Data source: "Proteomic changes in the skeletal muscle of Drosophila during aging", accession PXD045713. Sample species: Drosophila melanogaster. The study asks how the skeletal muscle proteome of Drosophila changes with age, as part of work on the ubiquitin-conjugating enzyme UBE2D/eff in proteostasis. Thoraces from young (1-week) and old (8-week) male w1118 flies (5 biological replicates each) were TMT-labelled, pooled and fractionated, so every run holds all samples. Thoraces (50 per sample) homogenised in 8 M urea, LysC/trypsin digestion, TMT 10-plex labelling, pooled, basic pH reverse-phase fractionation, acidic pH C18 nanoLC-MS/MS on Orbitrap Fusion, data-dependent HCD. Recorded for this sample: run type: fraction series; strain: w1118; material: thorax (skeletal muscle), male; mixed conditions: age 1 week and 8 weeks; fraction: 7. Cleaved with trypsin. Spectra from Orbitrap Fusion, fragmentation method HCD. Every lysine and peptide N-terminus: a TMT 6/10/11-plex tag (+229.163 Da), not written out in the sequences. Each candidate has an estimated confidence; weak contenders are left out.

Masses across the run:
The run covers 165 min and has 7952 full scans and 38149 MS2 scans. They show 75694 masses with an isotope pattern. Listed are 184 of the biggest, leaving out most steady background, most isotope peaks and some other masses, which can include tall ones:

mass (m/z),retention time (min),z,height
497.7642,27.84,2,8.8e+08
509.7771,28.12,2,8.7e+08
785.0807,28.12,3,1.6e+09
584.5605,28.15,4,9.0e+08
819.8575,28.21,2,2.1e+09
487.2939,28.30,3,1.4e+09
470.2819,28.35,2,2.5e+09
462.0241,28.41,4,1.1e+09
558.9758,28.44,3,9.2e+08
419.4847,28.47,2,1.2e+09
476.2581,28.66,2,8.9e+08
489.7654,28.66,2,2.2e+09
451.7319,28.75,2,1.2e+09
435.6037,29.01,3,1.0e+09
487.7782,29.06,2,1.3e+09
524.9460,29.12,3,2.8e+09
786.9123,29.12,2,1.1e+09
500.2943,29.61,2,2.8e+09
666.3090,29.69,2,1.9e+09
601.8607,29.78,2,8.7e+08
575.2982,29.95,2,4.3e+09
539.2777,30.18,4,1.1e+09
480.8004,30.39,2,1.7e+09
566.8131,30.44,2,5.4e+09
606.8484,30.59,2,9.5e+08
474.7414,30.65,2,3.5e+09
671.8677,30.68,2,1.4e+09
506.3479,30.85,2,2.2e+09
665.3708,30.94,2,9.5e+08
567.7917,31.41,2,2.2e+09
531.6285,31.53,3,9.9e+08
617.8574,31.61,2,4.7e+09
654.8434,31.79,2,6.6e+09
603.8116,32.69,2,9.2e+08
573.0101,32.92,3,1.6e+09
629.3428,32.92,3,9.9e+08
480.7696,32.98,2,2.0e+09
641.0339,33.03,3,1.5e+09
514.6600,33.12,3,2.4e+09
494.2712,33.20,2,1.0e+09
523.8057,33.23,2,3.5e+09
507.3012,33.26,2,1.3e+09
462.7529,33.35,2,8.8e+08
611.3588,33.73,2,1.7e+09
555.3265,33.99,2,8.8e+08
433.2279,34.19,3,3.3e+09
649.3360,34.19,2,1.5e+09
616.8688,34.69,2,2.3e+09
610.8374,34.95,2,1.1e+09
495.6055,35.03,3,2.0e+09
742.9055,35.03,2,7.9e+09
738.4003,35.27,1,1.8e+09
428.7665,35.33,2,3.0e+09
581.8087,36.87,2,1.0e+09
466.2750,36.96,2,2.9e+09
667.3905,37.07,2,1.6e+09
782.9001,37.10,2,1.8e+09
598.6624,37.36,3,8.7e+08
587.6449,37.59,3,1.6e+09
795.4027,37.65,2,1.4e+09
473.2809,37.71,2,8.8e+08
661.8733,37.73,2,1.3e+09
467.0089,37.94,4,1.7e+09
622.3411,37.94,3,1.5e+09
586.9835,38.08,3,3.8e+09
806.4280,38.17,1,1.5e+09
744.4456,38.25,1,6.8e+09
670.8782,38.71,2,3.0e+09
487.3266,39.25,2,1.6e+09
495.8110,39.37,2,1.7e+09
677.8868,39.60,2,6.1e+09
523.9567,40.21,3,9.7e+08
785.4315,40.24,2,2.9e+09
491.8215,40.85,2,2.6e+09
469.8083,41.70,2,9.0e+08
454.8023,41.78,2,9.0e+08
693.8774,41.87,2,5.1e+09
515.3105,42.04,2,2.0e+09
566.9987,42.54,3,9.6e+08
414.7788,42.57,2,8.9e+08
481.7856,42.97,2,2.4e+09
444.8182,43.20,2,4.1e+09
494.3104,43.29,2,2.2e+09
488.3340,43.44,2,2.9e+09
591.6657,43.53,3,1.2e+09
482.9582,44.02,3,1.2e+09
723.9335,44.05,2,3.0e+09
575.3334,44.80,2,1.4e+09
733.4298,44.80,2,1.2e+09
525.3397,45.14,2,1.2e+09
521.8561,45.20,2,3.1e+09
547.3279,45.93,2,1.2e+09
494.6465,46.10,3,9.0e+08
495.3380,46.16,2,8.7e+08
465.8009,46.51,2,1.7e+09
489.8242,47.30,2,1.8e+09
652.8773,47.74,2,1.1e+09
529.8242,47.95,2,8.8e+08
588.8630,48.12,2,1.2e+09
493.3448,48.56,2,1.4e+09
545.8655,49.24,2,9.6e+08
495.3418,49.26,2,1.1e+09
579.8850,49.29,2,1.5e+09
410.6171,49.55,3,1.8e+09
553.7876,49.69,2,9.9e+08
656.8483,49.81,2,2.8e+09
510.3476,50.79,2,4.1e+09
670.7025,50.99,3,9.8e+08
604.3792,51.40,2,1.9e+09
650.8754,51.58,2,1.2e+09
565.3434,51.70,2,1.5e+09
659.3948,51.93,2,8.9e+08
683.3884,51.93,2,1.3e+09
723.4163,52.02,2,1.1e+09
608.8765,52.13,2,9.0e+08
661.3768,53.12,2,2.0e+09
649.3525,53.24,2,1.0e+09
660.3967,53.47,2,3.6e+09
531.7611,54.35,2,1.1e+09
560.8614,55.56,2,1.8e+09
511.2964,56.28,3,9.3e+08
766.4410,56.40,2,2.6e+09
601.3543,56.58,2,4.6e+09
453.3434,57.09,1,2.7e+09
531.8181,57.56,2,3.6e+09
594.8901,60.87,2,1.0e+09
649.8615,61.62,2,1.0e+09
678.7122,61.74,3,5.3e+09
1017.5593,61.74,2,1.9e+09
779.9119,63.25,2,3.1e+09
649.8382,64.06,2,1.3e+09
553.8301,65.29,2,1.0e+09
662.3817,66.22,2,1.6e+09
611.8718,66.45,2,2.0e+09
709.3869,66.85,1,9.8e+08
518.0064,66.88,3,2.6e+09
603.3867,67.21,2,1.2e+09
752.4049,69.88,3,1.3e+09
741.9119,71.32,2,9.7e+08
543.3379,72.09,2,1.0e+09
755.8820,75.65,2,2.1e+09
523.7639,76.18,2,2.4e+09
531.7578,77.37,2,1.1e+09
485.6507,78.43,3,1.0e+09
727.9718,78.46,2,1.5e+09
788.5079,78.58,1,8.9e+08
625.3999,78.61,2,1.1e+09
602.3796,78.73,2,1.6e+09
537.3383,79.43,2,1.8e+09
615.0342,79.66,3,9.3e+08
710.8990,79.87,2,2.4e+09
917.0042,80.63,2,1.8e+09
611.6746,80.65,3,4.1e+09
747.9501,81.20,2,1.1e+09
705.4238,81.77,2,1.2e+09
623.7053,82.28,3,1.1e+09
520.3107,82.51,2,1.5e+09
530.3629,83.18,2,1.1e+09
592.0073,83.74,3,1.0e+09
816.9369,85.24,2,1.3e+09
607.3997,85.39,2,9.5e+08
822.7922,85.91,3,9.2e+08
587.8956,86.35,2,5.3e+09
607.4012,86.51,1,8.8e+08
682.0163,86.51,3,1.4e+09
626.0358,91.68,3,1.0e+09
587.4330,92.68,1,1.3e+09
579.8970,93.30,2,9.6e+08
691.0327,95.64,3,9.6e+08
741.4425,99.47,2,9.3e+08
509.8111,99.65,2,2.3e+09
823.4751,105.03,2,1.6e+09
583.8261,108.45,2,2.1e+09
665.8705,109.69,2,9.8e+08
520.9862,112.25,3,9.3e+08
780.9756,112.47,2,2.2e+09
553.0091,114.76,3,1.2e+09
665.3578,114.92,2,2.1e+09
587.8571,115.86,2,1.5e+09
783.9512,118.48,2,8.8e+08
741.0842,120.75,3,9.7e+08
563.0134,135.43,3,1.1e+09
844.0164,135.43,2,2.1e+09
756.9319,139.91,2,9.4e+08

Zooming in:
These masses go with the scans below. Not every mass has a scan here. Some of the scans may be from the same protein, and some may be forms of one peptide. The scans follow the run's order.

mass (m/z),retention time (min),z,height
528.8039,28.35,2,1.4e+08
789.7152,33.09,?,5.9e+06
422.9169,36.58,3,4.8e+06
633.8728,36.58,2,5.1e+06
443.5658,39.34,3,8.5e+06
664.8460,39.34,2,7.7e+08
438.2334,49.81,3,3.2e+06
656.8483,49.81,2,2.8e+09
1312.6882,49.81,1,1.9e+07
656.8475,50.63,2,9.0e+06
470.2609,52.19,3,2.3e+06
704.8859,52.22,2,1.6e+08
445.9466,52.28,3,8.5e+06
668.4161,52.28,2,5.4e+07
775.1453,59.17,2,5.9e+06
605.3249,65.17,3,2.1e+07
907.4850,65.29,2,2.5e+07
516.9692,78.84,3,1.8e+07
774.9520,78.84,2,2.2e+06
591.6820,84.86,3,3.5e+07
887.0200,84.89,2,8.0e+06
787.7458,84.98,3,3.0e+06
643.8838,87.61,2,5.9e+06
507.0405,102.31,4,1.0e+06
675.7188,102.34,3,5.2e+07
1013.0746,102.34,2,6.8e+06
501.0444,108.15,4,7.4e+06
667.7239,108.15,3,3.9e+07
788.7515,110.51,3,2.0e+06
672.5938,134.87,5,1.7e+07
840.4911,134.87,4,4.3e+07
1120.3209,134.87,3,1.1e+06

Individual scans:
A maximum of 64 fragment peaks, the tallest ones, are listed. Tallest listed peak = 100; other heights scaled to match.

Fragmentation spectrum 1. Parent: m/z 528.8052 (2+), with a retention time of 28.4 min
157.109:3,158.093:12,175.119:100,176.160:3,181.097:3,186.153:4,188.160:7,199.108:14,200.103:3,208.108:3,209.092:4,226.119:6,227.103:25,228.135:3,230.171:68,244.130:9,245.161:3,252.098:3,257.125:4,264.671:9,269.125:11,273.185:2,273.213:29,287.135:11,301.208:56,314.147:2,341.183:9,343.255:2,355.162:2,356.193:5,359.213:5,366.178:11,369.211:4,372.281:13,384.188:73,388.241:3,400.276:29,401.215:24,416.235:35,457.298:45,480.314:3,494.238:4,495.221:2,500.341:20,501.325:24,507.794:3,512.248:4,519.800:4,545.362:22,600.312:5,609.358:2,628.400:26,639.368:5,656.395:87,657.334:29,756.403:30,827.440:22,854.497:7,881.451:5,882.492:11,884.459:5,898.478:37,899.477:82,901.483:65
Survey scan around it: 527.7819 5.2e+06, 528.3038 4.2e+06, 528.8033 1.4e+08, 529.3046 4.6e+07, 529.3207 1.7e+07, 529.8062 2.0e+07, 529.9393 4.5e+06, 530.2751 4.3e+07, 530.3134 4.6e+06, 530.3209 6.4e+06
Candidates:
1. AVGAQPER: probable
Annotation: 157.109 (y(1)-H2O), 158.093 (y(1)-NH3), 175.119 (y(1)), 199.108 (internal-PE-CO), 200.103 (internal-AQ), 209.092 (internal-PE-H2O), 226.119 (internal-QP), 227.103 (internal-PE), 228.135 (internal-VGA), 230.171 (tag ion), 257.125 (internal-GAQ), 273.213 (a(1)), 287.135 (y(2)-NH3), 301.208 (b(1)), 355.162 (internal-QPE), 356.193 (internal-VGAQ), 372.281 (a(2)), 384.188 (y(3)-NH3), 400.276 (b(2)), 401.215 (y(3)), 457.298 (b(3)), 512.248 (y(4)-NH3), 519.800 (prec-H2O²⁺), 600.312 (y(5)), 628.400 (a(5)), 639.368 (b(5)-NH3), 656.395 (b(5)), 657.334 (y(6)), 756.403 (y(7)), 854.497 (a(7)), 882.492 (b(7))

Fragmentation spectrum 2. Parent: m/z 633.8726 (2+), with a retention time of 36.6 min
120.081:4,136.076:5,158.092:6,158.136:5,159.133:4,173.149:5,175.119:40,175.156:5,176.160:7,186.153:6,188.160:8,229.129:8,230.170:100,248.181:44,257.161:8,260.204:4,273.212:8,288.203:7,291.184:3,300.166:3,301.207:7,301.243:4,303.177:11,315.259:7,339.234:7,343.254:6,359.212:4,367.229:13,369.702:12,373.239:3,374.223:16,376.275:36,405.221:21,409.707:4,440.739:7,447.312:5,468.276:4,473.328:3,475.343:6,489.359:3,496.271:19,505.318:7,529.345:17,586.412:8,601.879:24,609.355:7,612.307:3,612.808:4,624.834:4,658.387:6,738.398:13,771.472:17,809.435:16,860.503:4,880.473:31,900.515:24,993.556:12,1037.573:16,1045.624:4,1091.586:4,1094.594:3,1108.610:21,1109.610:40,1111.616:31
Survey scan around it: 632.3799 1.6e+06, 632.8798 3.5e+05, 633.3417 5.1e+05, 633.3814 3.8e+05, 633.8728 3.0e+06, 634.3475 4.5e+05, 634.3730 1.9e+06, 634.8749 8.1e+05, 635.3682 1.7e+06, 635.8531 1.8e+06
Candidates:
1. HEIEAAIVR: confident
Annotation: 158.092 (y(1)-NH3), 175.119 (y(1)), 230.170 (tag ion), 257.161 (y(2)-NH3), 339.234 (a(1)), 367.229 (b(1)), 369.702 (b(4)²⁺), 405.221 (b(5)²⁺), 440.739 (b(6)²⁺), 468.276 (a(2)), 496.271 (b(2)), 529.345 (y(5)), 609.355 (b(3)), 658.387 (y(6)), 738.398 (b(4)), 771.472 (y(7)), 809.435 (b(5)), 880.473 (b(6)), 900.515 (y(8)), 993.556 (b(7))

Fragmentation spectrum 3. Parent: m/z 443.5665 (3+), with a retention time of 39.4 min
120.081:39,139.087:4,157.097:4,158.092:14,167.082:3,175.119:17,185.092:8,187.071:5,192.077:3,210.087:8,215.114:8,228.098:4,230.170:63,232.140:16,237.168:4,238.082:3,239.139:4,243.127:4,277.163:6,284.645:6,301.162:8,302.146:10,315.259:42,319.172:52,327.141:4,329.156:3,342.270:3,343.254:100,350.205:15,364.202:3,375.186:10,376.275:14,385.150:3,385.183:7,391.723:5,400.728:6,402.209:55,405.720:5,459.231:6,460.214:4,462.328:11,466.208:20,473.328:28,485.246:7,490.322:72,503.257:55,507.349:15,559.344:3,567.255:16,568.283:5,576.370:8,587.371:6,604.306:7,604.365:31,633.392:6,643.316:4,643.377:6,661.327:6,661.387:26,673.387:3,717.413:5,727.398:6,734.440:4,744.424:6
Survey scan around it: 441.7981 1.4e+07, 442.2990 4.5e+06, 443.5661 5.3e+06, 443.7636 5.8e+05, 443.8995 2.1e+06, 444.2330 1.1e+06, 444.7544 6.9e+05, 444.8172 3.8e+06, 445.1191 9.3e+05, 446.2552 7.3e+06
Candidates:
1. IFNGTTM[+15.9949]SGR: confident
Annotation: 120.081 (imm(F)), 158.092 (y(1)-NH3), 175.119 (y(1)), 215.114 (y(2)-NH3), 230.170 (tag ion), 232.140 (y(2)), 301.162 (y(3)-H2O), 302.146 (y(3)-NH3), 315.259 (a(1)), 319.172 (y(3)), 343.254 (b(1)), 402.209 (y(4)-CH4SO), 462.328 (a(2)), 466.208 (y(4)), 490.322 (b(2)), 503.257 (y(5)-CH4SO), 567.255 (y(5)), 576.370 (a(3)), 604.306 (y(6)-CH4SO), 604.365 (b(3)), 633.392 (a(4)), 643.377 (b(4)-H2O), 661.327 (y(7)-CH4SO), 661.387 (b(4)), 744.424 (b(5)-H2O)

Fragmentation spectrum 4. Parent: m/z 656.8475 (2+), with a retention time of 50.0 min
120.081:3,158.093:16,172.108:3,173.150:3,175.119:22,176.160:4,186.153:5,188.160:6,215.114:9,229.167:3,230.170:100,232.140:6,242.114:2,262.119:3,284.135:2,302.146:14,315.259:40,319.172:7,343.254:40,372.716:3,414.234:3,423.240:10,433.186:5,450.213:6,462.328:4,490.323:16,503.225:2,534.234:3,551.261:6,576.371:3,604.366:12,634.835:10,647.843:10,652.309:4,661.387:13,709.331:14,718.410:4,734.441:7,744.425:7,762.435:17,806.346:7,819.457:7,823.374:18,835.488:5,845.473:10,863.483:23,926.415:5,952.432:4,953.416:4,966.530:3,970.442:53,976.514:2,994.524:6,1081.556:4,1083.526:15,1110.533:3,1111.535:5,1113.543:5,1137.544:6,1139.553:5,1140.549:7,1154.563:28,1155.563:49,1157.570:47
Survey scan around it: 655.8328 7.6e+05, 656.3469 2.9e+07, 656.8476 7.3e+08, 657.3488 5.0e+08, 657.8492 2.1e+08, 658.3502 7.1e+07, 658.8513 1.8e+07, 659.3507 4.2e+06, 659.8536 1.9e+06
Compared with scan 3, this peptide measures about 16.00 Da lighter. Shared peaks include that scan's b(1), b(2), b(3), b(4), y(1), y(2) and y(3). Moved by the same mass: scan 3's y(4) to 450.213, y(5) to 551.261.
Candidates:
1. IFNGTTMSGR: confident
Annotation: 120.081 (imm(F)), 158.093 (y(1)-NH3), 175.119 (y(1)), 215.114 (y(2)-NH3), 230.170 (tag ion), 232.140 (y(2)), 262.119 (internal-FN), 302.146 (y(3)-NH3), 315.259 (a(1)), 319.172 (y(3)), 343.254 (b(1)), 433.186 (y(4)-NH3), 450.213 (y(4)), 462.328 (a(2)), 490.323 (b(2)), 534.234 (y(5)-NH3), 551.261 (y(5)), 576.371 (a(3)), 604.366 (b(3)), 647.843 (prec-H2O²⁺), 652.309 (y(6)), 661.387 (b(4)), 709.331 (y(7)), 734.441 (a(5)), 744.425 (b(5)-H2O), 762.435 (b(5)), 806.346 (y(8)-NH3), 823.374 (y(8)), 835.488 (a(6)), 845.473 (b(6)-H2O), 863.483 (b(6)), 952.432 (y(9)-H2O), 953.416 (y(9)-NH3), 966.530 (a(7)), 970.442 (y(9)), 976.514 (b(7)-H2O), 994.524 (b(7)), 1081.556 (b(8))

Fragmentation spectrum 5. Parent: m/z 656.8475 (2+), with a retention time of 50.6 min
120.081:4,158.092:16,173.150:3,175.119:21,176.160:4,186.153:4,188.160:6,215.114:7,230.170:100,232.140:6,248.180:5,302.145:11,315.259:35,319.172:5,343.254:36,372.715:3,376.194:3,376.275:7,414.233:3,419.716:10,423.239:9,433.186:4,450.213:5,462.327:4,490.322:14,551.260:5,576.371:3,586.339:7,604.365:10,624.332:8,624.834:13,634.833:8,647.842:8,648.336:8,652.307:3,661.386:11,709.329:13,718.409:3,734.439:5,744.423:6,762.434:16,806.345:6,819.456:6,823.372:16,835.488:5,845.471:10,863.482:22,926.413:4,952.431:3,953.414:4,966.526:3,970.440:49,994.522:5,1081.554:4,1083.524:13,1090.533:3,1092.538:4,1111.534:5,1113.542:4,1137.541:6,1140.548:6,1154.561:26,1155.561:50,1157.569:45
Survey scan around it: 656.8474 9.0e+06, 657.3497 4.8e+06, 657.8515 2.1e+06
The same precursor as scan 4. Shared peaks include scan 4's y(2), y(3), y(4), y(5), y(6), y(7), y(8) and y(9).
Candidates:
1. IFNGTTMSGR: confident
Annotation: 120.081 (imm(F)), 158.092 (y(1)-NH3), 175.119 (y(1)), 215.114 (y(2)-NH3), 230.170 (tag ion), 232.140 (y(2)), 302.145 (y(3)-NH3), 315.259 (a(1)), 319.172 (y(3)), 343.254 (b(1)), 433.186 (y(4)-NH3), 450.213 (y(4)), 462.327 (a(2)), 490.322 (b(2)), 551.260 (y(5)), 576.371 (a(3)), 604.365 (b(3)), 647.842 (prec-H2O²⁺), 648.336 (prec-NH3²⁺), 652.307 (y(6)), 661.386 (b(4)), 709.329 (y(7)), 734.439 (a(5)), 744.423 (b(5)-H2O), 762.434 (b(5)), 806.345 (y(8)-NH3), 823.372 (y(8)), 835.488 (a(6)), 845.471 (b(6)-H2O), 863.482 (b(6)), 952.431 (y(9)-H2O), 953.414 (y(9)-NH3), 966.526 (a(7)), 970.440 (y(9)), 994.522 (b(7)), 1081.554 (b(8))

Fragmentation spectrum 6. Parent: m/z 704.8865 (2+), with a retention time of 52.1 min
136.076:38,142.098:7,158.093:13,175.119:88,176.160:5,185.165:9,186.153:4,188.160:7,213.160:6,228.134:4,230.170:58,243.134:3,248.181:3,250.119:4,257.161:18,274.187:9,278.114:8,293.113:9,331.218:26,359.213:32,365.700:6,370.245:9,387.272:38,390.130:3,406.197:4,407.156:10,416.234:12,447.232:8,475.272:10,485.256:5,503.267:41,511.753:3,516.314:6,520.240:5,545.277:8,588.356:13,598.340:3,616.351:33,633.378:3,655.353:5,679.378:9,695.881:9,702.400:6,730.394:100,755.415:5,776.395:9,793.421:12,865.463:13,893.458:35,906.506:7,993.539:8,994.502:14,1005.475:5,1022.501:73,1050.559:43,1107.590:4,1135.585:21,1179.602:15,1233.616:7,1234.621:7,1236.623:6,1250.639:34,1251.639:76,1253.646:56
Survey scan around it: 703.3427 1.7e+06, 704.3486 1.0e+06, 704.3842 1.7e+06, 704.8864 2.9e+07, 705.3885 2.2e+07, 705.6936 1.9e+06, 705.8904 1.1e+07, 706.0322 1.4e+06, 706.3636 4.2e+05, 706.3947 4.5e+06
Candidates:
1. EGSINYELVR: confident
Annotation: 136.076 (imm(Y)), 158.093 (y(1)-NH3), 175.119 (y(1)), 185.165 (internal-LV-CO), 213.160 (internal-LV), 228.134 (internal-IN), 230.170 (tag ion), 243.134 (internal-EL), 250.119 (internal-NY-CO), 257.161 (y(2)-NH3), 274.187 (y(2)), 278.114 (internal-NY), 293.113 (internal-YE), 331.218 (a(1)), 359.213 (b(1)), 370.245 (y(3)-NH3), 387.272 (y(3)), 406.197 (internal-YEL), 407.156 (internal-NYE), 416.234 (b(2)), 475.272 (a(3)), 485.256 (b(3)-H2O), 503.267 (b(3)), 516.314 (y(4)), 520.240 (internal-INYE), 588.356 (a(4)), 598.340 (b(4)-H2O), 616.351 (b(4)), 679.378 (y(5)), 695.881 (prec-H2O²⁺), 702.400 (a(5)), 730.394 (b(5)), 776.395 (y(6)-NH3), 793.421 (y(6)), 865.463 (a(6)), 893.458 (b(6)), 906.506 (y(7)), 993.539 (y(8)), 994.502 (a(7)), 1005.475 (b(7)-NH3), 1022.501 (b(7)), 1050.559 (y(9)), 1107.590 (a(8)), 1135.585 (b(8))

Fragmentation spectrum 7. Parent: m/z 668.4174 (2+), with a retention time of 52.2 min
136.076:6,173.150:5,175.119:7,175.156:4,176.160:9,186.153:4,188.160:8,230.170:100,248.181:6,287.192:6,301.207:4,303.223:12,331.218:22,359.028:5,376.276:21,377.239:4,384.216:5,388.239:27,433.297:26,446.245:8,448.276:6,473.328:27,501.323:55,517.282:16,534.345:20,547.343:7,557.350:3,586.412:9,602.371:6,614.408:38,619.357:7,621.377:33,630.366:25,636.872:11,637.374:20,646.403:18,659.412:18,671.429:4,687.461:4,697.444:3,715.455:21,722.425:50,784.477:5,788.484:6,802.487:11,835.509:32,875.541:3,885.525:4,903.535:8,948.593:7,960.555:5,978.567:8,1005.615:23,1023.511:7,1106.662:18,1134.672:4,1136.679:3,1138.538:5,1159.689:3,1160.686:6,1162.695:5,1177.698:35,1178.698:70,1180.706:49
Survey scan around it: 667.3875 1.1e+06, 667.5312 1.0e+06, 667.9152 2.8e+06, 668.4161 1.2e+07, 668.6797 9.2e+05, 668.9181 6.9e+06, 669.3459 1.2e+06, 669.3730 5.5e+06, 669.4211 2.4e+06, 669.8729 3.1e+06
Candidates:
1. TGLLTSTGK: confident
Annotation: 230.170 (tag ion), 303.223 (a(1)), 331.218 (b(1)), 376.276 (y(1)), 388.239 (b(2)), 433.297 (y(2)), 473.328 (a(3)), 501.323 (b(3)), 534.345 (y(3)), 586.412 (a(4)), 614.408 (b(4)), 621.377 (y(4)), 659.412 (prec-H2O²⁺), 687.461 (a(5)), 697.444 (b(5)-H2O), 715.455 (b(5)), 722.425 (y(5)), 784.477 (b(6)-H2O), 802.487 (b(6)), 835.509 (y(6)), 875.541 (a(7)), 885.525 (b(7)-H2O), 903.535 (b(7)), 948.593 (y(7)), 960.555 (b(8)), 1005.615 (y(8))

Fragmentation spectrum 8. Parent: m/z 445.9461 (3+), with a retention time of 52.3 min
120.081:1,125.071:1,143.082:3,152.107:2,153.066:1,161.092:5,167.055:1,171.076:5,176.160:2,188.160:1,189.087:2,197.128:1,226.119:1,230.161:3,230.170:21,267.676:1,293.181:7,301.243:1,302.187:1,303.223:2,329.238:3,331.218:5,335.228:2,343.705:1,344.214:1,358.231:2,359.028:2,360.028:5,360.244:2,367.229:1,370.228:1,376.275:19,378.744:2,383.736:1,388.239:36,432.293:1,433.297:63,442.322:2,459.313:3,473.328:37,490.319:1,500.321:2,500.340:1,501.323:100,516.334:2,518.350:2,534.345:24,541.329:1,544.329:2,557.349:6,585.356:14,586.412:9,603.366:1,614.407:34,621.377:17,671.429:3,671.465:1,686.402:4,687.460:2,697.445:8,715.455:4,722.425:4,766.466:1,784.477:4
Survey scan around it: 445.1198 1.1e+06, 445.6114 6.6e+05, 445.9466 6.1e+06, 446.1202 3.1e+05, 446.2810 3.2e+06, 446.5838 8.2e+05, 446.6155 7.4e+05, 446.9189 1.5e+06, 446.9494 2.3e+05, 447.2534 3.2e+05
The same neutral mass as scan 7, at another charge and at about the same time. Recurring here: that scan's b(3), b(4), b(5), y(1), y(2), y(3), y(4) and y(5).
Candidates:
1. TGLLTSTGK: confident
Annotation: 161.092 (internal-TS-CO), 171.076 (internal-TS-H2O), 189.087 (internal-TS), 230.170 (tag ion), 267.676 (y(3)²⁺), 302.187 (y(4)-H2O²⁺), 303.223 (a(1)), 331.218 (b(1)), 360.244 (a(2)), 370.228 (b(2)-H2O), 376.275 (y(1)), 388.239 (b(2)), 433.297 (y(2)), 473.328 (a(3)), 501.323 (b(3)), 516.334 (y(3)-H2O), 534.345 (y(3)), 586.412 (a(4)), 603.366 (y(4)-H2O), 614.407 (b(4)), 621.377 (y(4)), 687.460 (a(5)), 697.445 (b(5)-H2O), 715.455 (b(5)), 722.425 (y(5)), 784.477 (b(6)-H2O)

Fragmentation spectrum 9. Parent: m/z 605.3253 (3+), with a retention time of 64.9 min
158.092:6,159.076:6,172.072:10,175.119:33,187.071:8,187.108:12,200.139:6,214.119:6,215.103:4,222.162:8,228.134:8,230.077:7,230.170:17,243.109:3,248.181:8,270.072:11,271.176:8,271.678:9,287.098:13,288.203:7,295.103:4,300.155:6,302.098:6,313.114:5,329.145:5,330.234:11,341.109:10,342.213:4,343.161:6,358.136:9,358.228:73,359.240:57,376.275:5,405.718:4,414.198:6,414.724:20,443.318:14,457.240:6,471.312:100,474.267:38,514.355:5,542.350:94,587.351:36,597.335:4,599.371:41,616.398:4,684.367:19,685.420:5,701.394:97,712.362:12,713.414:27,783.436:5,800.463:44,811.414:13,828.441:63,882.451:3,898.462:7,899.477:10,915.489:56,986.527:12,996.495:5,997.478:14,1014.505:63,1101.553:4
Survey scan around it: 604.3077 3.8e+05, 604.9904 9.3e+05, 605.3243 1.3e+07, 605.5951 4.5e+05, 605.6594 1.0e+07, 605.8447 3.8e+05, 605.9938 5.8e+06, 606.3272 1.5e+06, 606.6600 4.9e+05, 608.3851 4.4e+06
Candidates:
1. QIAGNDADVNLDALR: confident
Annotation: 158.092 (y(1)-NH3), 159.076 (internal-DA-CO), 172.072 (internal-GN), 175.119 (y(1)), 187.071 (internal-DA), 187.108 (internal-DV-CO), 200.139 (internal-NL-CO), 214.119 (internal-VN), 215.103 (internal-DV), 228.134 (internal-NL), 230.077 (internal-ND), 230.170 (tag ion), 243.109 (internal-AGN), 271.176 (y(2)-NH3), 287.098 (internal-GND), 288.203 (y(2)), 300.155 (internal-LDA), 302.098 (internal-DAD), 329.145 (internal-DVN), 330.234 (a(1)), 342.213 (y(3)-NH3), 343.161 (internal-NLD), 358.136 (internal-AGND), 358.228 (b(1)), 359.240 (y(3)), 414.198 (internal-NLDA), 443.318 (a(2)), 457.240 (y(4)-NH3), 471.312 (b(2)), 474.267 (y(4)), 514.355 (a(3)), 542.350 (b(3)), 587.351 (y(5)), 599.371 (b(4)), 684.367 (y(6)-NH3), 685.420 (a(5)), 701.394 (y(6)), 713.414 (b(5)), 783.436 (y(7)-NH3), 800.463 (y(7)), 811.414 (b(6)-NH3), 828.441 (b(6)), 882.451 (b(7)-NH3), 898.462 (y(8)-NH3), 899.477 (b(7)), 915.489 (y(8)), 986.527 (y(9)), 996.495 (b(8)-H2O), 997.478 (b(8)-NH3), 1014.505 (b(8)), 1101.553 (y(10))

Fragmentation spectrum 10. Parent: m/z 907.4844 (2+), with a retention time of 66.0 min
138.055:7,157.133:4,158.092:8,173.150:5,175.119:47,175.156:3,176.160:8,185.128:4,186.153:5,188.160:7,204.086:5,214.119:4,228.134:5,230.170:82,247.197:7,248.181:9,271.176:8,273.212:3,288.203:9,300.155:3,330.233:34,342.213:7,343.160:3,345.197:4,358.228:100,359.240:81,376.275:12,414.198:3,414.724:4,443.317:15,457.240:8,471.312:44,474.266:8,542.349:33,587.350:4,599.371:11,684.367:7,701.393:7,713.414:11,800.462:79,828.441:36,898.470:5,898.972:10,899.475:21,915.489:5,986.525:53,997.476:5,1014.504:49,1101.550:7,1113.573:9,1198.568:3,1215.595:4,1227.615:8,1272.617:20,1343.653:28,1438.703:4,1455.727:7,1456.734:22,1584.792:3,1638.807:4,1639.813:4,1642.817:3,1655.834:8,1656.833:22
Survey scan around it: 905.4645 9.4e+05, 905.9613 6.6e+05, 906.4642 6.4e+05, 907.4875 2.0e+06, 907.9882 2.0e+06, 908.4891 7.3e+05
Same neutral mass as scan 9, in a different charge state. The peaks in common include scan 9's y(3), y(4), y(5), y(6), y(7), y(8), y(9) and y(10).
Candidates:
1. QIAGNDADVNLDALR: confident
Annotation: 157.133 (internal-IA-CO), 158.092 (y(1)-NH3), 175.119 (y(1)), 185.128 (internal-IA), 214.119 (internal-VN), 228.134 (internal-NL), 230.170 (tag ion), 271.176 (y(2)-NH3), 288.203 (y(2)), 300.155 (internal-LDA), 330.233 (a(1)), 342.213 (y(3)-NH3), 343.160 (internal-NLD), 358.228 (b(1)), 359.240 (y(3)), 414.198 (internal-NLDA), 443.317 (a(2)), 457.240 (y(4)-NH3), 471.312 (b(2)), 474.266 (y(4)), 542.349 (b(3)), 587.350 (y(5)), 599.371 (b(4)), 684.367 (y(6)-NH3), 701.393 (y(6)), 713.414 (b(5)), 800.462 (y(7)), 828.441 (b(6)), 898.470 (prec-H2O²⁺), 898.972 (prec-NH3²⁺), 899.475 (b(7)), 915.489 (y(8)), 986.525 (y(9)), 997.476 (b(8)-NH3), 1014.504 (b(8)), 1101.550 (y(10)), 1113.573 (b(9)), 1198.568 (y(11)-NH3), 1215.595 (y(11)), 1227.615 (b(10)), 1272.617 (y(12)), 1343.653 (y(13)), 1438.703 (b(12)-NH3), 1455.727 (b(12)), 1456.734 (y(14))

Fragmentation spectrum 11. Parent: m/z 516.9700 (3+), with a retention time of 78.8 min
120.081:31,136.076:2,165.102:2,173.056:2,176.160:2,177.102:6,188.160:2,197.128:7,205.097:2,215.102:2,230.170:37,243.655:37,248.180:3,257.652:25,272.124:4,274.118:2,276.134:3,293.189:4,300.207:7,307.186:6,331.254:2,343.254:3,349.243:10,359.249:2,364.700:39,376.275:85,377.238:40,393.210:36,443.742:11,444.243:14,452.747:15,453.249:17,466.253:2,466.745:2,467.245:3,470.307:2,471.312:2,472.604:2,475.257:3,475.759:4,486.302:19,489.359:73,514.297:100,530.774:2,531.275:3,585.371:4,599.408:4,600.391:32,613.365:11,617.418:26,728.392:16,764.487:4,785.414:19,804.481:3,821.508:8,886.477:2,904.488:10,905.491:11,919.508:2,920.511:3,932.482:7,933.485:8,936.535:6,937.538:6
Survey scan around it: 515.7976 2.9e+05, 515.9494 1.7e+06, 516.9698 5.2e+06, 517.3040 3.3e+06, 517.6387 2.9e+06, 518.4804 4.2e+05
Candidates:
1. FHVDGFQLK: confident
Annotation: 120.081 (imm(F)), 173.056 (internal-DG), 177.102 (internal-GF-CO), 205.097 (internal-GF), 215.102 (internal-VD), 230.170 (tag ion), 257.652 (b(2)²⁺), 272.124 (internal-VDG), 276.134 (internal-FQ), 307.186 (b(3)²⁺), 349.243 (a(1)), 359.249 (y(1)-NH3), 364.700 (b(4)²⁺), 376.275 (y(1)), 377.238 (b(1)), 393.210 (b(5)²⁺), 466.745 (b(6)²⁺), 486.302 (a(2)), 489.359 (y(2)), 514.297 (b(2)), 530.774 (b(7)²⁺), 585.371 (a(3)), 599.408 (y(3)-H2O), 600.391 (y(3)-NH3), 613.365 (b(3)), 617.418 (y(3)), 728.392 (b(4)), 764.487 (y(4)), 785.414 (b(5)), 804.481 (y(5)-NH3), 821.508 (y(5)), 904.488 (a(6)), 905.491 (a(6) isotope), 919.508 (y(6)-NH3), 932.482 (b(6)), 933.485 (b(6) isotope), 936.535 (y(6)), 937.538 (y(6) isotope)

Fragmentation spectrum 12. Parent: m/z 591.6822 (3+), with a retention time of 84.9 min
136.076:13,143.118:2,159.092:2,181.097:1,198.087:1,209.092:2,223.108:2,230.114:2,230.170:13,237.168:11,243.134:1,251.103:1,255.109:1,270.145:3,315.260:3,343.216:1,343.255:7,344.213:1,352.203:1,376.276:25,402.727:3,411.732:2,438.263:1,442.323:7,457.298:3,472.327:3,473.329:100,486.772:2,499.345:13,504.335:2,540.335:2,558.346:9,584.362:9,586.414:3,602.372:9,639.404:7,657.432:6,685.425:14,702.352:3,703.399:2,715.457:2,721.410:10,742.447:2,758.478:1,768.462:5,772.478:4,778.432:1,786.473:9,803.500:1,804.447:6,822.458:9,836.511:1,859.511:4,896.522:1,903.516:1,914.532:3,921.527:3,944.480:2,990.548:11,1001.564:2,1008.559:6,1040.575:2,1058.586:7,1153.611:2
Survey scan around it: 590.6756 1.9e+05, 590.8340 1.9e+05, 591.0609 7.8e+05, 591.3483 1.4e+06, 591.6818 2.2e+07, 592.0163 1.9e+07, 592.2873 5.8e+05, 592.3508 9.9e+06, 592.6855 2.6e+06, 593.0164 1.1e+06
Candidates:
1. IVGWTQSGIEPK: confident
Annotation: 159.092 (imm(W)), 230.114 (internal-TQ), 230.170 (tag ion), 237.168 (y(2)²⁺), 243.134 (internal-IE), 315.260 (a(1)), 343.255 (b(1)), 376.276 (y(1)), 442.323 (b(2)), 473.329 (y(2)), 499.345 (b(3)), 584.362 (y(3)-H2O), 602.372 (y(3)), 657.432 (a(4)), 685.425 (b(4)), 715.457 (y(4)), 758.478 (a(5)), 768.462 (b(5)-H2O), 772.478 (y(5)), 786.473 (b(5)), 859.511 (y(6)), 896.522 (b(6)-H2O), 914.532 (b(6)), 1001.564 (b(7)), 1040.575 (b(8)-H2O), 1058.586 (b(8))

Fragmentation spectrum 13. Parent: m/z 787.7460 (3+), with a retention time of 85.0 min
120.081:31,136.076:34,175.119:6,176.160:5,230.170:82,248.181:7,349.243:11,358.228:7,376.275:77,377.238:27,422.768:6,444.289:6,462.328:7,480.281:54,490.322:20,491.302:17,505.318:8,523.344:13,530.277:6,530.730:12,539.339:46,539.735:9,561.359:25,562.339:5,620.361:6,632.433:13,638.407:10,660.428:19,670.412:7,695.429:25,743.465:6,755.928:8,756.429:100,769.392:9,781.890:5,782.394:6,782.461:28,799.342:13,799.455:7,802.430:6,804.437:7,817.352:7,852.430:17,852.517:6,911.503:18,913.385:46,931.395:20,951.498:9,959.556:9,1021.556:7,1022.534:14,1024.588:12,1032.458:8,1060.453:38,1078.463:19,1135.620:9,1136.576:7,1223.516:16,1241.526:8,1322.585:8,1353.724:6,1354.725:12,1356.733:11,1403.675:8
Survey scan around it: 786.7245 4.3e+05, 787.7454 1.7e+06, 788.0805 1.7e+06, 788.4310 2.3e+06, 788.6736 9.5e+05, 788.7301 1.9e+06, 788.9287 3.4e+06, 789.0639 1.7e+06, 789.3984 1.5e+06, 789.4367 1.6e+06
Candidates:
1. KQEDPFEDDEFFK: confident
Annotation: 120.081 (imm(F)), 230.170 (tag ion), 349.243 (b(2)-H2O²⁺), 376.275 (y(1)), 422.768 (b(3)²⁺), 480.281 (b(4)²⁺), 523.344 (y(2)), 670.412 (y(3)), 781.890 (b(9)²⁺), 782.394 (b(9)²⁺ isotope), 799.455 (y(4)), 959.556 (b(4))
Apparently also in the isolation window: QGDDGDNFYVIESGVYK/3 at m/z 788.73, with 530.277 (b(3)), 539.339 (y(2)), 638.407 (y(3)), 695.429 (y(4)), 782.461 (y(5)), 817.352 (b(6)), 911.503 (y(6)), 931.395 (b(7)), 1024.588 (y(7)), 1078.463 (b(8)), 1241.526 (b(9))

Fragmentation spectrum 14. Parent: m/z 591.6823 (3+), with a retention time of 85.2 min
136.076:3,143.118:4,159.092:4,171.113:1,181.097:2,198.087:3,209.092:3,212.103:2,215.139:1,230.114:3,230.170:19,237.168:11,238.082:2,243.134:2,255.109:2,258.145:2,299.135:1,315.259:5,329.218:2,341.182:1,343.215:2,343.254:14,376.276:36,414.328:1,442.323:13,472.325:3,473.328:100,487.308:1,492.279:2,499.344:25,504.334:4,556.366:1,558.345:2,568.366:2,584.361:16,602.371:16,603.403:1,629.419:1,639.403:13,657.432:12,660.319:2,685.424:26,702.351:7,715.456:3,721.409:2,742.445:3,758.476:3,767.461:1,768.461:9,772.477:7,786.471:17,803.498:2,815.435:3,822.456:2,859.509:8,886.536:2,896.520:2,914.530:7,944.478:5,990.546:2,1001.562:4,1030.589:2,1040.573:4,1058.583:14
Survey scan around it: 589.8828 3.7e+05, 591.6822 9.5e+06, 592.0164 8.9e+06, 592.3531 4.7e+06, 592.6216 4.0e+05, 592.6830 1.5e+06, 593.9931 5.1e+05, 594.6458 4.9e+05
Same precursor as scan 12 and at about the same time. Recurring here: scan 12's b(8), y(1), y(2), y(2)²⁺, y(3), y(4), y(5) and y(6).
Candidates:
1. IVGWTQSGIEPK: confident
Annotation: 143.118 (internal-GI-CO), 159.092 (imm(W)), 171.113 (internal-GI), 212.103 (internal-TQ-H2O), 215.139 (internal-IE-CO), 230.114 (internal-TQ), 230.170 (tag ion), 237.168 (y(2)²⁺), 243.134 (internal-IE), 258.145 (internal-SGI), 315.259 (a(1)), 343.254 (b(1)), 376.276 (y(1)), 414.328 (a(2)), 442.323 (b(2)), 473.328 (y(2)), 499.344 (b(3)), 584.361 (y(3)-H2O), 602.371 (y(3)), 657.432 (a(4)), 685.424 (b(4)), 715.456 (y(4)), 758.476 (a(5)), 768.461 (b(5)-H2O), 772.477 (y(5)), 786.471 (b(5)), 859.509 (y(6)), 886.536 (a(6)), 896.520 (b(6)-H2O), 914.530 (b(6)), 1001.562 (b(7)), 1030.589 (a(8)), 1040.573 (b(8)-H2O), 1058.583 (b(8))

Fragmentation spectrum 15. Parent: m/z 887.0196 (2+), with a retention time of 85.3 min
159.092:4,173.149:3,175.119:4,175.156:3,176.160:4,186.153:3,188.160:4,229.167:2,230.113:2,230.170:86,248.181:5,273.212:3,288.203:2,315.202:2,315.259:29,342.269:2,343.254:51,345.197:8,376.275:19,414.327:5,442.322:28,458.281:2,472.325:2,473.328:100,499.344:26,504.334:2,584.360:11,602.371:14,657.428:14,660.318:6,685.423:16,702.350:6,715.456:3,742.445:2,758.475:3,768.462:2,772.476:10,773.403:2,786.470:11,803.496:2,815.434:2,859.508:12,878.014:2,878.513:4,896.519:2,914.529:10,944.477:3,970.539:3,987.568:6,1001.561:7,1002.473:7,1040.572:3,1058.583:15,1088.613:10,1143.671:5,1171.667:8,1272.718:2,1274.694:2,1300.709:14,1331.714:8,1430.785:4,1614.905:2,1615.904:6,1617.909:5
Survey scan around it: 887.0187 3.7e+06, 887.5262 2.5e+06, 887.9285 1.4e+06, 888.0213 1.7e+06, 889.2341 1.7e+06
Same neutral mass as scan 12, in a different charge state and at about the same time. Recurring here: that scan's b(7), b(8), y(1), y(2), y(3), y(4), y(5) and y(6).
Candidates:
1. IVGWTQSGIEPK: confident
Annotation: 159.092 (imm(W)), 230.113 (internal-TQ), 230.170 (tag ion), 315.259 (a(1)), 343.254 (b(1)), 376.275 (y(1)), 414.327 (a(2)), 442.322 (b(2)), 473.328 (y(2)), 499.344 (b(3)), 584.360 (y(3)-H2O), 602.371 (y(3)), 657.428 (a(4)), 685.423 (b(4)), 715.456 (y(4)), 758.475 (a(5)), 768.462 (b(5)-H2O), 772.476 (y(5)), 786.470 (b(5)), 859.508 (y(6)), 878.014 (prec-H2O²⁺), 878.513 (prec-NH3²⁺), 896.519 (b(6)-H2O), 914.529 (b(6)), 970.539 (y(7)-NH3), 987.568 (y(7)), 1001.561 (b(7)), 1040.572 (b(8)-H2O), 1058.583 (b(8)), 1088.613 (y(8)), 1143.671 (a(9)), 1171.667 (b(9)), 1272.718 (a(10)), 1274.694 (y(9)), 1300.709 (b(10)), 1331.714 (y(10)), 1430.785 (y(11))

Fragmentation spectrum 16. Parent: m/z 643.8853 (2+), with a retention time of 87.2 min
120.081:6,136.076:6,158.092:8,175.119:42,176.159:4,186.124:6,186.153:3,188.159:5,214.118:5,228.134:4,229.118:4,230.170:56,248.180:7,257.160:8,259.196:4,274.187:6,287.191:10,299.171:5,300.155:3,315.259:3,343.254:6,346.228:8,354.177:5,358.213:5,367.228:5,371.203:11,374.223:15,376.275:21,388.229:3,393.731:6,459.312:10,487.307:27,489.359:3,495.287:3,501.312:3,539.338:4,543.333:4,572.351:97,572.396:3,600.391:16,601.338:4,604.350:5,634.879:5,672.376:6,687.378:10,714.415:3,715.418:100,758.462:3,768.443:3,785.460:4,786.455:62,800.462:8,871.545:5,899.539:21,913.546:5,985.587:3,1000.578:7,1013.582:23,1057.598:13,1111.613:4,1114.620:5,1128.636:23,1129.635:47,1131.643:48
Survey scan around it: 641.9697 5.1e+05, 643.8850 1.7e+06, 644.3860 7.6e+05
Candidates:
1. ELGSVALNVR: probable
Annotation: 158.092 (y(1)-NH3), 175.119 (y(1)), 186.124 (internal-NV-CO), 214.118 (internal-NV), 228.134 (internal-LN), 230.170 (tag ion), 257.160 (y(2)-NH3), 274.187 (y(2)), 299.171 (internal-ALN), 371.203 (y(3)-NH3), 388.229 (y(3)), 501.312 (y(4)), 572.351 (y(5)), 634.879 (prec-H2O²⁺), 715.418 (b(5)), 758.462 (a(6)), 768.443 (b(6)-H2O), 786.455 (b(6)), 871.545 (a(7)), 899.539 (b(7)), 985.587 (a(8)), 1013.582 (b(8))

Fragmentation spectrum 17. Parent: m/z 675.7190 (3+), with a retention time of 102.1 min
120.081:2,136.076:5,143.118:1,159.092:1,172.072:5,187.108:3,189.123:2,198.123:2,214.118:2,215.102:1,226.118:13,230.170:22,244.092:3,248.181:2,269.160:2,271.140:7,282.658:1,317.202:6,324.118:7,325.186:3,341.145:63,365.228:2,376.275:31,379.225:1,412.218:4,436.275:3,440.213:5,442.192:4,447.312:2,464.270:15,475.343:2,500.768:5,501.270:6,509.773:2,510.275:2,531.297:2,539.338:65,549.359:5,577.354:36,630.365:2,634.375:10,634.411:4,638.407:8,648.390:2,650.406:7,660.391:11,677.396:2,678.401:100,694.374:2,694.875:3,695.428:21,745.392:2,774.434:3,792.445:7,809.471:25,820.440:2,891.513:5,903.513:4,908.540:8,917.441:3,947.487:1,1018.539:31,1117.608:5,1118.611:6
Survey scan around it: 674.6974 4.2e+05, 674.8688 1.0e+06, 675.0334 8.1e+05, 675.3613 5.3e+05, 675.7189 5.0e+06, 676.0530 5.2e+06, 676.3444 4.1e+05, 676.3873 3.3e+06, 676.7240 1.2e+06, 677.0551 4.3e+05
Candidates:
1. SFLTPQDVVNGVYK: confident
Annotation: 120.081 (imm(F)), 136.076 (imm(Y)), 172.072 (internal-NG), 187.108 (internal-DV-CO), 198.123 (internal-PQ-CO), 214.118 (internal-VN), 215.102 (internal-DV), 226.118 (internal-PQ), 230.170 (tag ion), 244.092 (internal-QD), 271.140 (internal-VNG), 317.202 (b(1)), 341.145 (internal-PQD), 376.275 (y(1)), 436.275 (a(2)), 440.213 (internal-PQDV), 442.192 (internal-TPQD), 464.270 (b(2)), 539.338 (y(2)), 549.359 (a(3)), 577.354 (b(3)), 638.407 (y(3)), 650.406 (a(4)), 660.391 (b(4)-H2O), 678.401 (b(4)), 695.428 (y(4)), 792.445 (y(5)-NH3), 809.471 (y(5)), 891.513 (y(6)-NH3), 903.513 (b(6)), 908.540 (y(6)), 1018.539 (b(7)), 1117.608 (b(8)), 1118.611 (b(8) isotope)

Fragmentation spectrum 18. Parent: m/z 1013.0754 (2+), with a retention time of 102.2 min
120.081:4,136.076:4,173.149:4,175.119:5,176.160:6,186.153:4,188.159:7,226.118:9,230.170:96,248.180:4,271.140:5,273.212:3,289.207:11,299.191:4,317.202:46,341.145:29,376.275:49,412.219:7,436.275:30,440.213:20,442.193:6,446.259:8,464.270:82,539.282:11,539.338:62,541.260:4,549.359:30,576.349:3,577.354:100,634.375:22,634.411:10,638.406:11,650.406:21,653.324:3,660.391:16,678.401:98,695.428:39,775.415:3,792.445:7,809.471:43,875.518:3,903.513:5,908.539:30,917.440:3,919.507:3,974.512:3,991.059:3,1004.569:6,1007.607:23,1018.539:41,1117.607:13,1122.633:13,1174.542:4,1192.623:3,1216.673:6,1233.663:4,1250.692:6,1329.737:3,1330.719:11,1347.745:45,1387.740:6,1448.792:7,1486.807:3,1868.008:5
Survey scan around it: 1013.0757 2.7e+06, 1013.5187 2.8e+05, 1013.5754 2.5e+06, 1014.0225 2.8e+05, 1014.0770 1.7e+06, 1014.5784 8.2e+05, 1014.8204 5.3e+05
The same neutral mass as scan 17, at another charge and at about the same time. The peaks in common include that scan's b(7), b(8), y(1), y(2), y(3), y(4), y(5) and y(6).
Candidates:
1. SFLTPQDVVNGVYK: confident
Annotation: 120.081 (imm(F)), 136.076 (imm(Y)), 226.118 (internal-PQ), 230.170 (tag ion), 271.140 (internal-VNG), 289.207 (a(1)), 317.202 (b(1)), 341.145 (internal-PQD), 376.275 (y(1)), 436.275 (a(2)), 440.213 (internal-PQDV), 442.193 (internal-TPQD), 446.259 (b(2)-H2O), 464.270 (b(2)), 539.282 (internal-PQDVV), 539.338 (y(2)), 549.359 (a(3)), 577.354 (b(3)), 638.406 (y(3)), 650.406 (a(4)), 653.324 (internal-PQDVVN), 660.391 (b(4)-H2O), 678.401 (b(4)), 695.428 (y(4)), 792.445 (y(5)-NH3), 809.471 (y(5)), 875.518 (a(6)), 903.513 (b(6)), 908.539 (y(6)), 1004.569 (prec-NH3²⁺), 1007.607 (y(7)), 1018.539 (b(7)), 1117.607 (b(8)), 1122.633 (y(8)), 1216.673 (b(9)), 1233.663 (y(9)-NH3), 1250.692 (y(9)), 1329.737 (y(10)-H2O), 1330.719 (b(10)), 1347.745 (y(10)), 1387.740 (b(11)), 1448.792 (y(11)), 1486.807 (b(12))

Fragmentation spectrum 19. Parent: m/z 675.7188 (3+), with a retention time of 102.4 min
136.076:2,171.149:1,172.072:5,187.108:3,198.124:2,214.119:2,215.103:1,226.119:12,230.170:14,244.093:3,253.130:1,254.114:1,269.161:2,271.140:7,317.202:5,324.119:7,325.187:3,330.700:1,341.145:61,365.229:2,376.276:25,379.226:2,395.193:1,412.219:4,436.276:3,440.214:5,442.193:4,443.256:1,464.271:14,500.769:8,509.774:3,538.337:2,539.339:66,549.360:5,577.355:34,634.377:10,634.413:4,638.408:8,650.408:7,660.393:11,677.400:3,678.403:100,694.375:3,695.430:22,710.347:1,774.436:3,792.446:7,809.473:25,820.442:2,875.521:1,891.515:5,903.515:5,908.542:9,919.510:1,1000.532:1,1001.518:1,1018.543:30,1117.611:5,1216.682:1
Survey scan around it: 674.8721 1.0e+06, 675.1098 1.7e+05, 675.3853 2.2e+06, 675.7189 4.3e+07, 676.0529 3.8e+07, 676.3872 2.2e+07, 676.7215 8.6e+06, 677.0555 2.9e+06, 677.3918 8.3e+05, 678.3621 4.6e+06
The same precursor as scan 17 and at about the same time. Recurring here: scan 17's b(7), b(8), y(1), y(2), y(3), y(4), y(5) and y(6).
Candidates:
1. SFLTPQDVVNGVYK: confident
Annotation: 136.076 (imm(Y)), 172.072 (internal-NG), 187.108 (internal-DV-CO), 198.124 (internal-PQ-CO), 214.119 (internal-VN), 215.103 (internal-DV), 226.119 (internal-PQ), 230.170 (tag ion), 244.093 (internal-QD), 271.140 (internal-VNG), 317.202 (b(1)), 341.145 (internal-PQD), 376.276 (y(1)), 436.276 (a(2)), 440.214 (internal-PQDV), 442.193 (internal-TPQD), 464.271 (b(2)), 539.339 (y(2)), 549.360 (a(3)), 577.355 (b(3)), 638.408 (y(3)), 650.408 (a(4)), 660.393 (b(4)-H2O), 678.403 (b(4)), 695.430 (y(4)), 792.446 (y(5)-NH3), 809.473 (y(5)), 875.521 (a(6)), 891.515 (y(6)-NH3), 903.515 (b(6)), 908.542 (y(6)), 1000.532 (b(7)-H2O), 1001.518 (b(7)-NH3), 1018.543 (b(7)), 1117.611 (b(8)), 1216.682 (b(9))

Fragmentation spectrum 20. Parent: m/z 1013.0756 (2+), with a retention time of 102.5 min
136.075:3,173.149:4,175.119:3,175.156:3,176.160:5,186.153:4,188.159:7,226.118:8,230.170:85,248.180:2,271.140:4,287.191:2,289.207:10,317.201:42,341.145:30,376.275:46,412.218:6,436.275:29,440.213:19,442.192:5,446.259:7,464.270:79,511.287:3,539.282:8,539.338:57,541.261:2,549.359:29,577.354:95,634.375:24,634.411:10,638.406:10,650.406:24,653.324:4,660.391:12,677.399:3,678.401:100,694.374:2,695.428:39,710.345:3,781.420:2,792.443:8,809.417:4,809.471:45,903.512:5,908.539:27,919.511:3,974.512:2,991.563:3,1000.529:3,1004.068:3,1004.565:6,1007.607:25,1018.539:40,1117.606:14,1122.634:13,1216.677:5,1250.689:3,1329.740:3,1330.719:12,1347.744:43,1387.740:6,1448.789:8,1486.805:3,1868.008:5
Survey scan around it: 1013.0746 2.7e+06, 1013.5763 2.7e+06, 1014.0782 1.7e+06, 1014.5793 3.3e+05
The same precursor as scan 18 and at about the same time. Recurring here: scan 18's y(4), y(5), y(6), y(7), y(8), y(9), y(10) and y(11).
Candidates:
1. SFLTPQDVVNGVYK: confident
Annotation: 136.075 (imm(Y)), 226.118 (internal-PQ), 230.170 (tag ion), 271.140 (internal-VNG), 289.207 (a(1)), 317.201 (b(1)), 341.145 (internal-PQD), 376.275 (y(1)), 436.275 (a(2)), 440.213 (internal-PQDV), 442.192 (internal-TPQD), 446.259 (b(2)-H2O), 464.270 (b(2)), 539.282 (internal-PQDVV), 539.338 (y(2)), 549.359 (a(3)), 577.354 (b(3)), 638.406 (y(3)), 650.406 (a(4)), 653.324 (internal-PQDVVN), 660.391 (b(4)-H2O), 678.401 (b(4)), 695.428 (y(4)), 792.443 (y(5)-NH3), 809.471 (y(5)), 903.512 (b(6)), 908.539 (y(6)), 1000.529 (b(7)-H2O), 1004.068 (prec-H2O²⁺), 1004.565 (prec-NH3²⁺), 1007.607 (y(7)), 1018.539 (b(7)), 1117.606 (b(8)), 1122.634 (y(8)), 1216.677 (b(9)), 1250.689 (y(9)), 1329.740 (y(10)-H2O), 1330.719 (b(10)), 1347.744 (y(10)), 1387.740 (b(11)), 1448.789 (y(11)), 1486.805 (b(12))

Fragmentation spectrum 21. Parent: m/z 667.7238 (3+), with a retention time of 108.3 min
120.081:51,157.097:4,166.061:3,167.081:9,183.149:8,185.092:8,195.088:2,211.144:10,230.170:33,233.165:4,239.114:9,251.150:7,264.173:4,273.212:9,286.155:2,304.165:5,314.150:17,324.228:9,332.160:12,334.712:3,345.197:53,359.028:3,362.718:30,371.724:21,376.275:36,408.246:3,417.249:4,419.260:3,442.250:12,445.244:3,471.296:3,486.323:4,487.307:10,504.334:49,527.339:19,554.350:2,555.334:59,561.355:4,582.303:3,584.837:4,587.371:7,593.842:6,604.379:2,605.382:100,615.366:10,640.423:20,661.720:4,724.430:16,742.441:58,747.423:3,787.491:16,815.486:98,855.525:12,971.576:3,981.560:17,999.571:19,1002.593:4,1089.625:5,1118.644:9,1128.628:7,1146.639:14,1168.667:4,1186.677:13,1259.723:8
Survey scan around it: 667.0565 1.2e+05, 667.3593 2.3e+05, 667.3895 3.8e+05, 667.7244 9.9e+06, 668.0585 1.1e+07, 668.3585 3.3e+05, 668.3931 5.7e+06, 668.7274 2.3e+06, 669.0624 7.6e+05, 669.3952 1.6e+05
Candidates:
1. DPILFPSFIHTQK: confident
Annotation: 120.081 (imm(F)), 157.097 (internal-PS-CO), 167.081 (internal-PS-H2O), 183.149 (internal-PI-CO), 185.092 (internal-PS), 211.144 (internal-PI), 230.170 (tag ion), 239.114 (internal-HT), 251.150 (internal-IH), 314.150 (internal-FPS-H2O), 324.228 (internal-PIL), 332.160 (internal-FPS), 345.197 (b(1)), 362.718 (y(4)-H2O²⁺), 371.724 (y(4)²⁺), 376.275 (y(1)), 419.260 (y(5)-H2O²⁺), 442.250 (b(2)), 445.244 (internal-LFPS), 471.296 (internal-PILF), 486.323 (y(2)-H2O), 487.307 (y(2)-NH3), 504.334 (y(2)), 527.339 (a(3)), 555.334 (b(3)), 582.303 (internal-PSFIH), 584.837 (y(8)-H2O²⁺), 587.371 (y(3)-H2O), 593.842 (y(8)²⁺), 605.382 (y(3)), 661.720 (prec-H2O³⁺), 724.430 (y(4)-H2O), 742.441 (y(4)), 787.491 (a(5)), 815.486 (b(5)), 855.525 (y(5)), 971.576 (a(7)), 981.560 (b(7)-H2O), 999.571 (b(7)), 1002.593 (y(6)), 1089.625 (y(7)), 1118.644 (a(8)), 1128.628 (b(8)-H2O), 1146.639 (b(8)), 1168.667 (y(8)-H2O), 1186.677 (y(8)), 1259.723 (b(9))

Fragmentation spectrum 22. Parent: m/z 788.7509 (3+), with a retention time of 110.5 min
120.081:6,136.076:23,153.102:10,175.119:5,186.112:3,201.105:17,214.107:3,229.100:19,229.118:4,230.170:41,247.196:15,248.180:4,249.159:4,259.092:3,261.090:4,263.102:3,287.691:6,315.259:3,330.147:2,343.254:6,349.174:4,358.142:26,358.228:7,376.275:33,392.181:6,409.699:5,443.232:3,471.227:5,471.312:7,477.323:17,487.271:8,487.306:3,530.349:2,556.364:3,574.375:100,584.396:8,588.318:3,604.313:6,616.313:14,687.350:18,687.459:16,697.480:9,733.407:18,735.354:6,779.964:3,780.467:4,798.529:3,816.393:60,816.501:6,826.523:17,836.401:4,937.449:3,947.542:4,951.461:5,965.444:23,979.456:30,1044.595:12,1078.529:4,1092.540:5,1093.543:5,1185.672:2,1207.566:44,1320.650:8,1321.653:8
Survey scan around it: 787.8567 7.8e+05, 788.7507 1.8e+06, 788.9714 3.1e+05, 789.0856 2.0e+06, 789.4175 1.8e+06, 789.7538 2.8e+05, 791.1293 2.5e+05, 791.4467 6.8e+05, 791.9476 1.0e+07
Candidates:
1. QEEAEYIDLPMELPTK: confident
Annotation: 136.076 (imm(Y)), 201.105 (internal-PM-CO), 229.100 (internal-PM), 229.118 (internal-ID), 230.170 (tag ion), 259.092 (internal-EE), 261.090 (internal-ME), 287.691 (y(3)²⁺), 358.142 (internal-PME), 358.228 (b(1)), 376.275 (y(1)), 392.181 (internal-YID), 471.227 (internal-LPME), 477.323 (y(2)), 487.271 (b(2)), 556.364 (y(3)-H2O), 574.375 (y(3)), 588.318 (a(3)), 616.313 (b(3)), 687.350 (b(4)), 687.459 (y(4)), 816.393 (b(5)), 816.501 (y(5)), 947.542 (y(6)), 951.461 (a(6)), 979.456 (b(6)), 1044.595 (y(7)), 1092.540 (b(7)), 1093.543 (b(7) isotope), 1207.566 (b(8)), 1320.650 (b(9)), 1321.653 (b(9) isotope)

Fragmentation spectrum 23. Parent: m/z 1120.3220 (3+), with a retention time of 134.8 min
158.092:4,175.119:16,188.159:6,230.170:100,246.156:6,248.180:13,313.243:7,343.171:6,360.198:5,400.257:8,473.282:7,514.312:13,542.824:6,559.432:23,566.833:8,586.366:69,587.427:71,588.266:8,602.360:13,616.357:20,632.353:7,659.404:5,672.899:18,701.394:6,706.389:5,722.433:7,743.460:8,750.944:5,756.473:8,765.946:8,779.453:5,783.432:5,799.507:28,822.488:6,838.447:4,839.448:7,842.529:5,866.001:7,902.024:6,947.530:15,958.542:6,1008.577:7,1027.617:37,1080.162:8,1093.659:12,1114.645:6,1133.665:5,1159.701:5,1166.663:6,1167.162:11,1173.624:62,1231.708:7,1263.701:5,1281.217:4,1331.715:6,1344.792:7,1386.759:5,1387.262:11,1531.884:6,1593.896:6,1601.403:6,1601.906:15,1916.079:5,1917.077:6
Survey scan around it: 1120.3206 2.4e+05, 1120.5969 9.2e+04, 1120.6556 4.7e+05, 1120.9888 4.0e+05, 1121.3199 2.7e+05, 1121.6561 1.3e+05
Candidates:
1. KPDIDGFLVGGASLKPEFVDIINAR: confident
Annotation: 158.092 (y(1)-NH3), 175.119 (y(1)), 230.170 (tag ion), 246.156 (y(2)), 343.171 (y(3)-NH3), 360.198 (y(3)), 400.257 (b(3)²⁺), 473.282 (y(4)), 514.312 (b(5)²⁺), 542.824 (b(6)²⁺), 559.432 (a(1)), 586.366 (y(5)), 587.427 (b(1)), 588.266 (internal-PEFVD), 616.357 (b(7)²⁺), 672.899 (b(8)²⁺), 701.394 (y(6)), 722.433 (b(9)²⁺), 750.944 (b(10)²⁺), 765.946 (y(11)²⁺), 779.453 (b(11)²⁺), 783.432 (y(7)-NH3), 799.507 (b(3)), 822.488 (y(12)²⁺), 866.001 (y(13)²⁺), 947.530 (y(8)), 958.542 (y(16)²⁺), 1027.617 (b(5)), 1093.659 (b(15)²⁺), 1114.645 (prec-NH3³⁺), 1133.665 (b(16)-NH3²⁺), 1166.663 (y(20)²⁺), 1167.162 (y(20)²⁺ isotope), 1173.624 (y(10)), 1231.708 (b(7)), 1344.792 (b(8)), 1386.759 (y(24)²⁺), 1387.262 (y(24)²⁺ isotope), 1916.079 (y(16)), 1917.077 (y(16) isotope)

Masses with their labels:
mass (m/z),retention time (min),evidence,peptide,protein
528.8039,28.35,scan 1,AVGAQPER,Dek
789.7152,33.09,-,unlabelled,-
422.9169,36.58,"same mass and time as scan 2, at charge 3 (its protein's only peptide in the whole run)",HEIEAAIVR,Cul3 (rests on one peptide)
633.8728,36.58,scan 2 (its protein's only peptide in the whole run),HEIEAAIVR,Cul3 (rests on one peptide)
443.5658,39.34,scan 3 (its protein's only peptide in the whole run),IFNGTTM[+15.9949]SGR,Neb-cGP (rests on one peptide)
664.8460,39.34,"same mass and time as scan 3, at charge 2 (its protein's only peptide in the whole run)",IFNGTTM[+15.9949]SGR,Neb-cGP (rests on one peptide)
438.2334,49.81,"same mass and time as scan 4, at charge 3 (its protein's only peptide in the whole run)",IFNGTTMSGR,Neb-cGP (rests on one peptide)
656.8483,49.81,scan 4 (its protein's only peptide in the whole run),IFNGTTMSGR,Neb-cGP (rests on one peptide)
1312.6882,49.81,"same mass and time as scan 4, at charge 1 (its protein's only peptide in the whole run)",IFNGTTMSGR,Neb-cGP (rests on one peptide)
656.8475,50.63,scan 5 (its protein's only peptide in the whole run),IFNGTTMSGR,Neb-cGP (rests on one peptide)
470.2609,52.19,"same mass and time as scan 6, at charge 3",EGSINYELVR,Fim
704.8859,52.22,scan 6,EGSINYELVR,Fim
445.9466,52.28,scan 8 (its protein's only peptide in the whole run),TGLLTSTGK,Cyp4p1 (or a close relative) (rests on one peptide)
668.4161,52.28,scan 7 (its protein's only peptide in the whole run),TGLLTSTGK,Cyp4p1 (or a close relative) (rests on one peptide)
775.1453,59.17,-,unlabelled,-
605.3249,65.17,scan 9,QIAGNDADVNLDALR,Fim
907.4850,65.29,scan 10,QIAGNDADVNLDALR,Fim
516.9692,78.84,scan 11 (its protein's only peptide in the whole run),FHVDGFQLK,IP12389p (Q29QU0) (rests on one peptide)
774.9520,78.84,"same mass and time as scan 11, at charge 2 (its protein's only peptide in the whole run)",FHVDGFQLK,IP12389p (Q29QU0) (rests on one peptide)
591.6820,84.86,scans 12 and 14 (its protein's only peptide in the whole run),IVGWTQSGIEPK,FI23938p1 (T1W0I3) (rests on one peptide)
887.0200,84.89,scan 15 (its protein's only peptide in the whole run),IVGWTQSGIEPK,FI23938p1 (T1W0I3) (rests on one peptide)
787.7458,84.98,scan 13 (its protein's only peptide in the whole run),KQEDPFEDDEFFK,Dab (rests on one peptide)
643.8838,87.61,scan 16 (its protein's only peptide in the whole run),ELGSVALNVR,"N-acetylgalactosaminide beta-1,3-galactosyltransferase (Q4V475) (rests on one peptide)"
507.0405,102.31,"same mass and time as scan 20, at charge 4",SFLTPQDVVNGVYK,Fim
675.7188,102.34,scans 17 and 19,SFLTPQDVVNGVYK,Fim
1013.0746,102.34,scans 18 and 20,SFLTPQDVVNGVYK,Fim
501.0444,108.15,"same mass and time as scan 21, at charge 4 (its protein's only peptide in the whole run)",DPILFPSFIHTQK,Cat (rests on one peptide)
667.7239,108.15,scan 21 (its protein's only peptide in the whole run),DPILFPSFIHTQK,Cat (rests on one peptide)
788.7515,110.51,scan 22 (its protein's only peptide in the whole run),QEEAEYIDLPMELPTK,mod(mdg4) (rests on one peptide)
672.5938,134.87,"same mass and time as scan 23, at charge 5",KPDIDGFLVGGASLKPEFVDIINAR,Tpi
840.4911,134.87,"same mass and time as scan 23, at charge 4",KPDIDGFLVGGASLKPEFVDIINAR,Tpi
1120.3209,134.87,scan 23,KPDIDGFLVGGASLKPEFVDIINAR,Tpi

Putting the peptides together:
- Scans 6, 9, 10, 17, 18, 19 and 20: 3 peptides of FI19014p1 (Fim, Q8IQZ7). These scans cover residues 312-326, 348-361 and 559-568 of its 641 residues.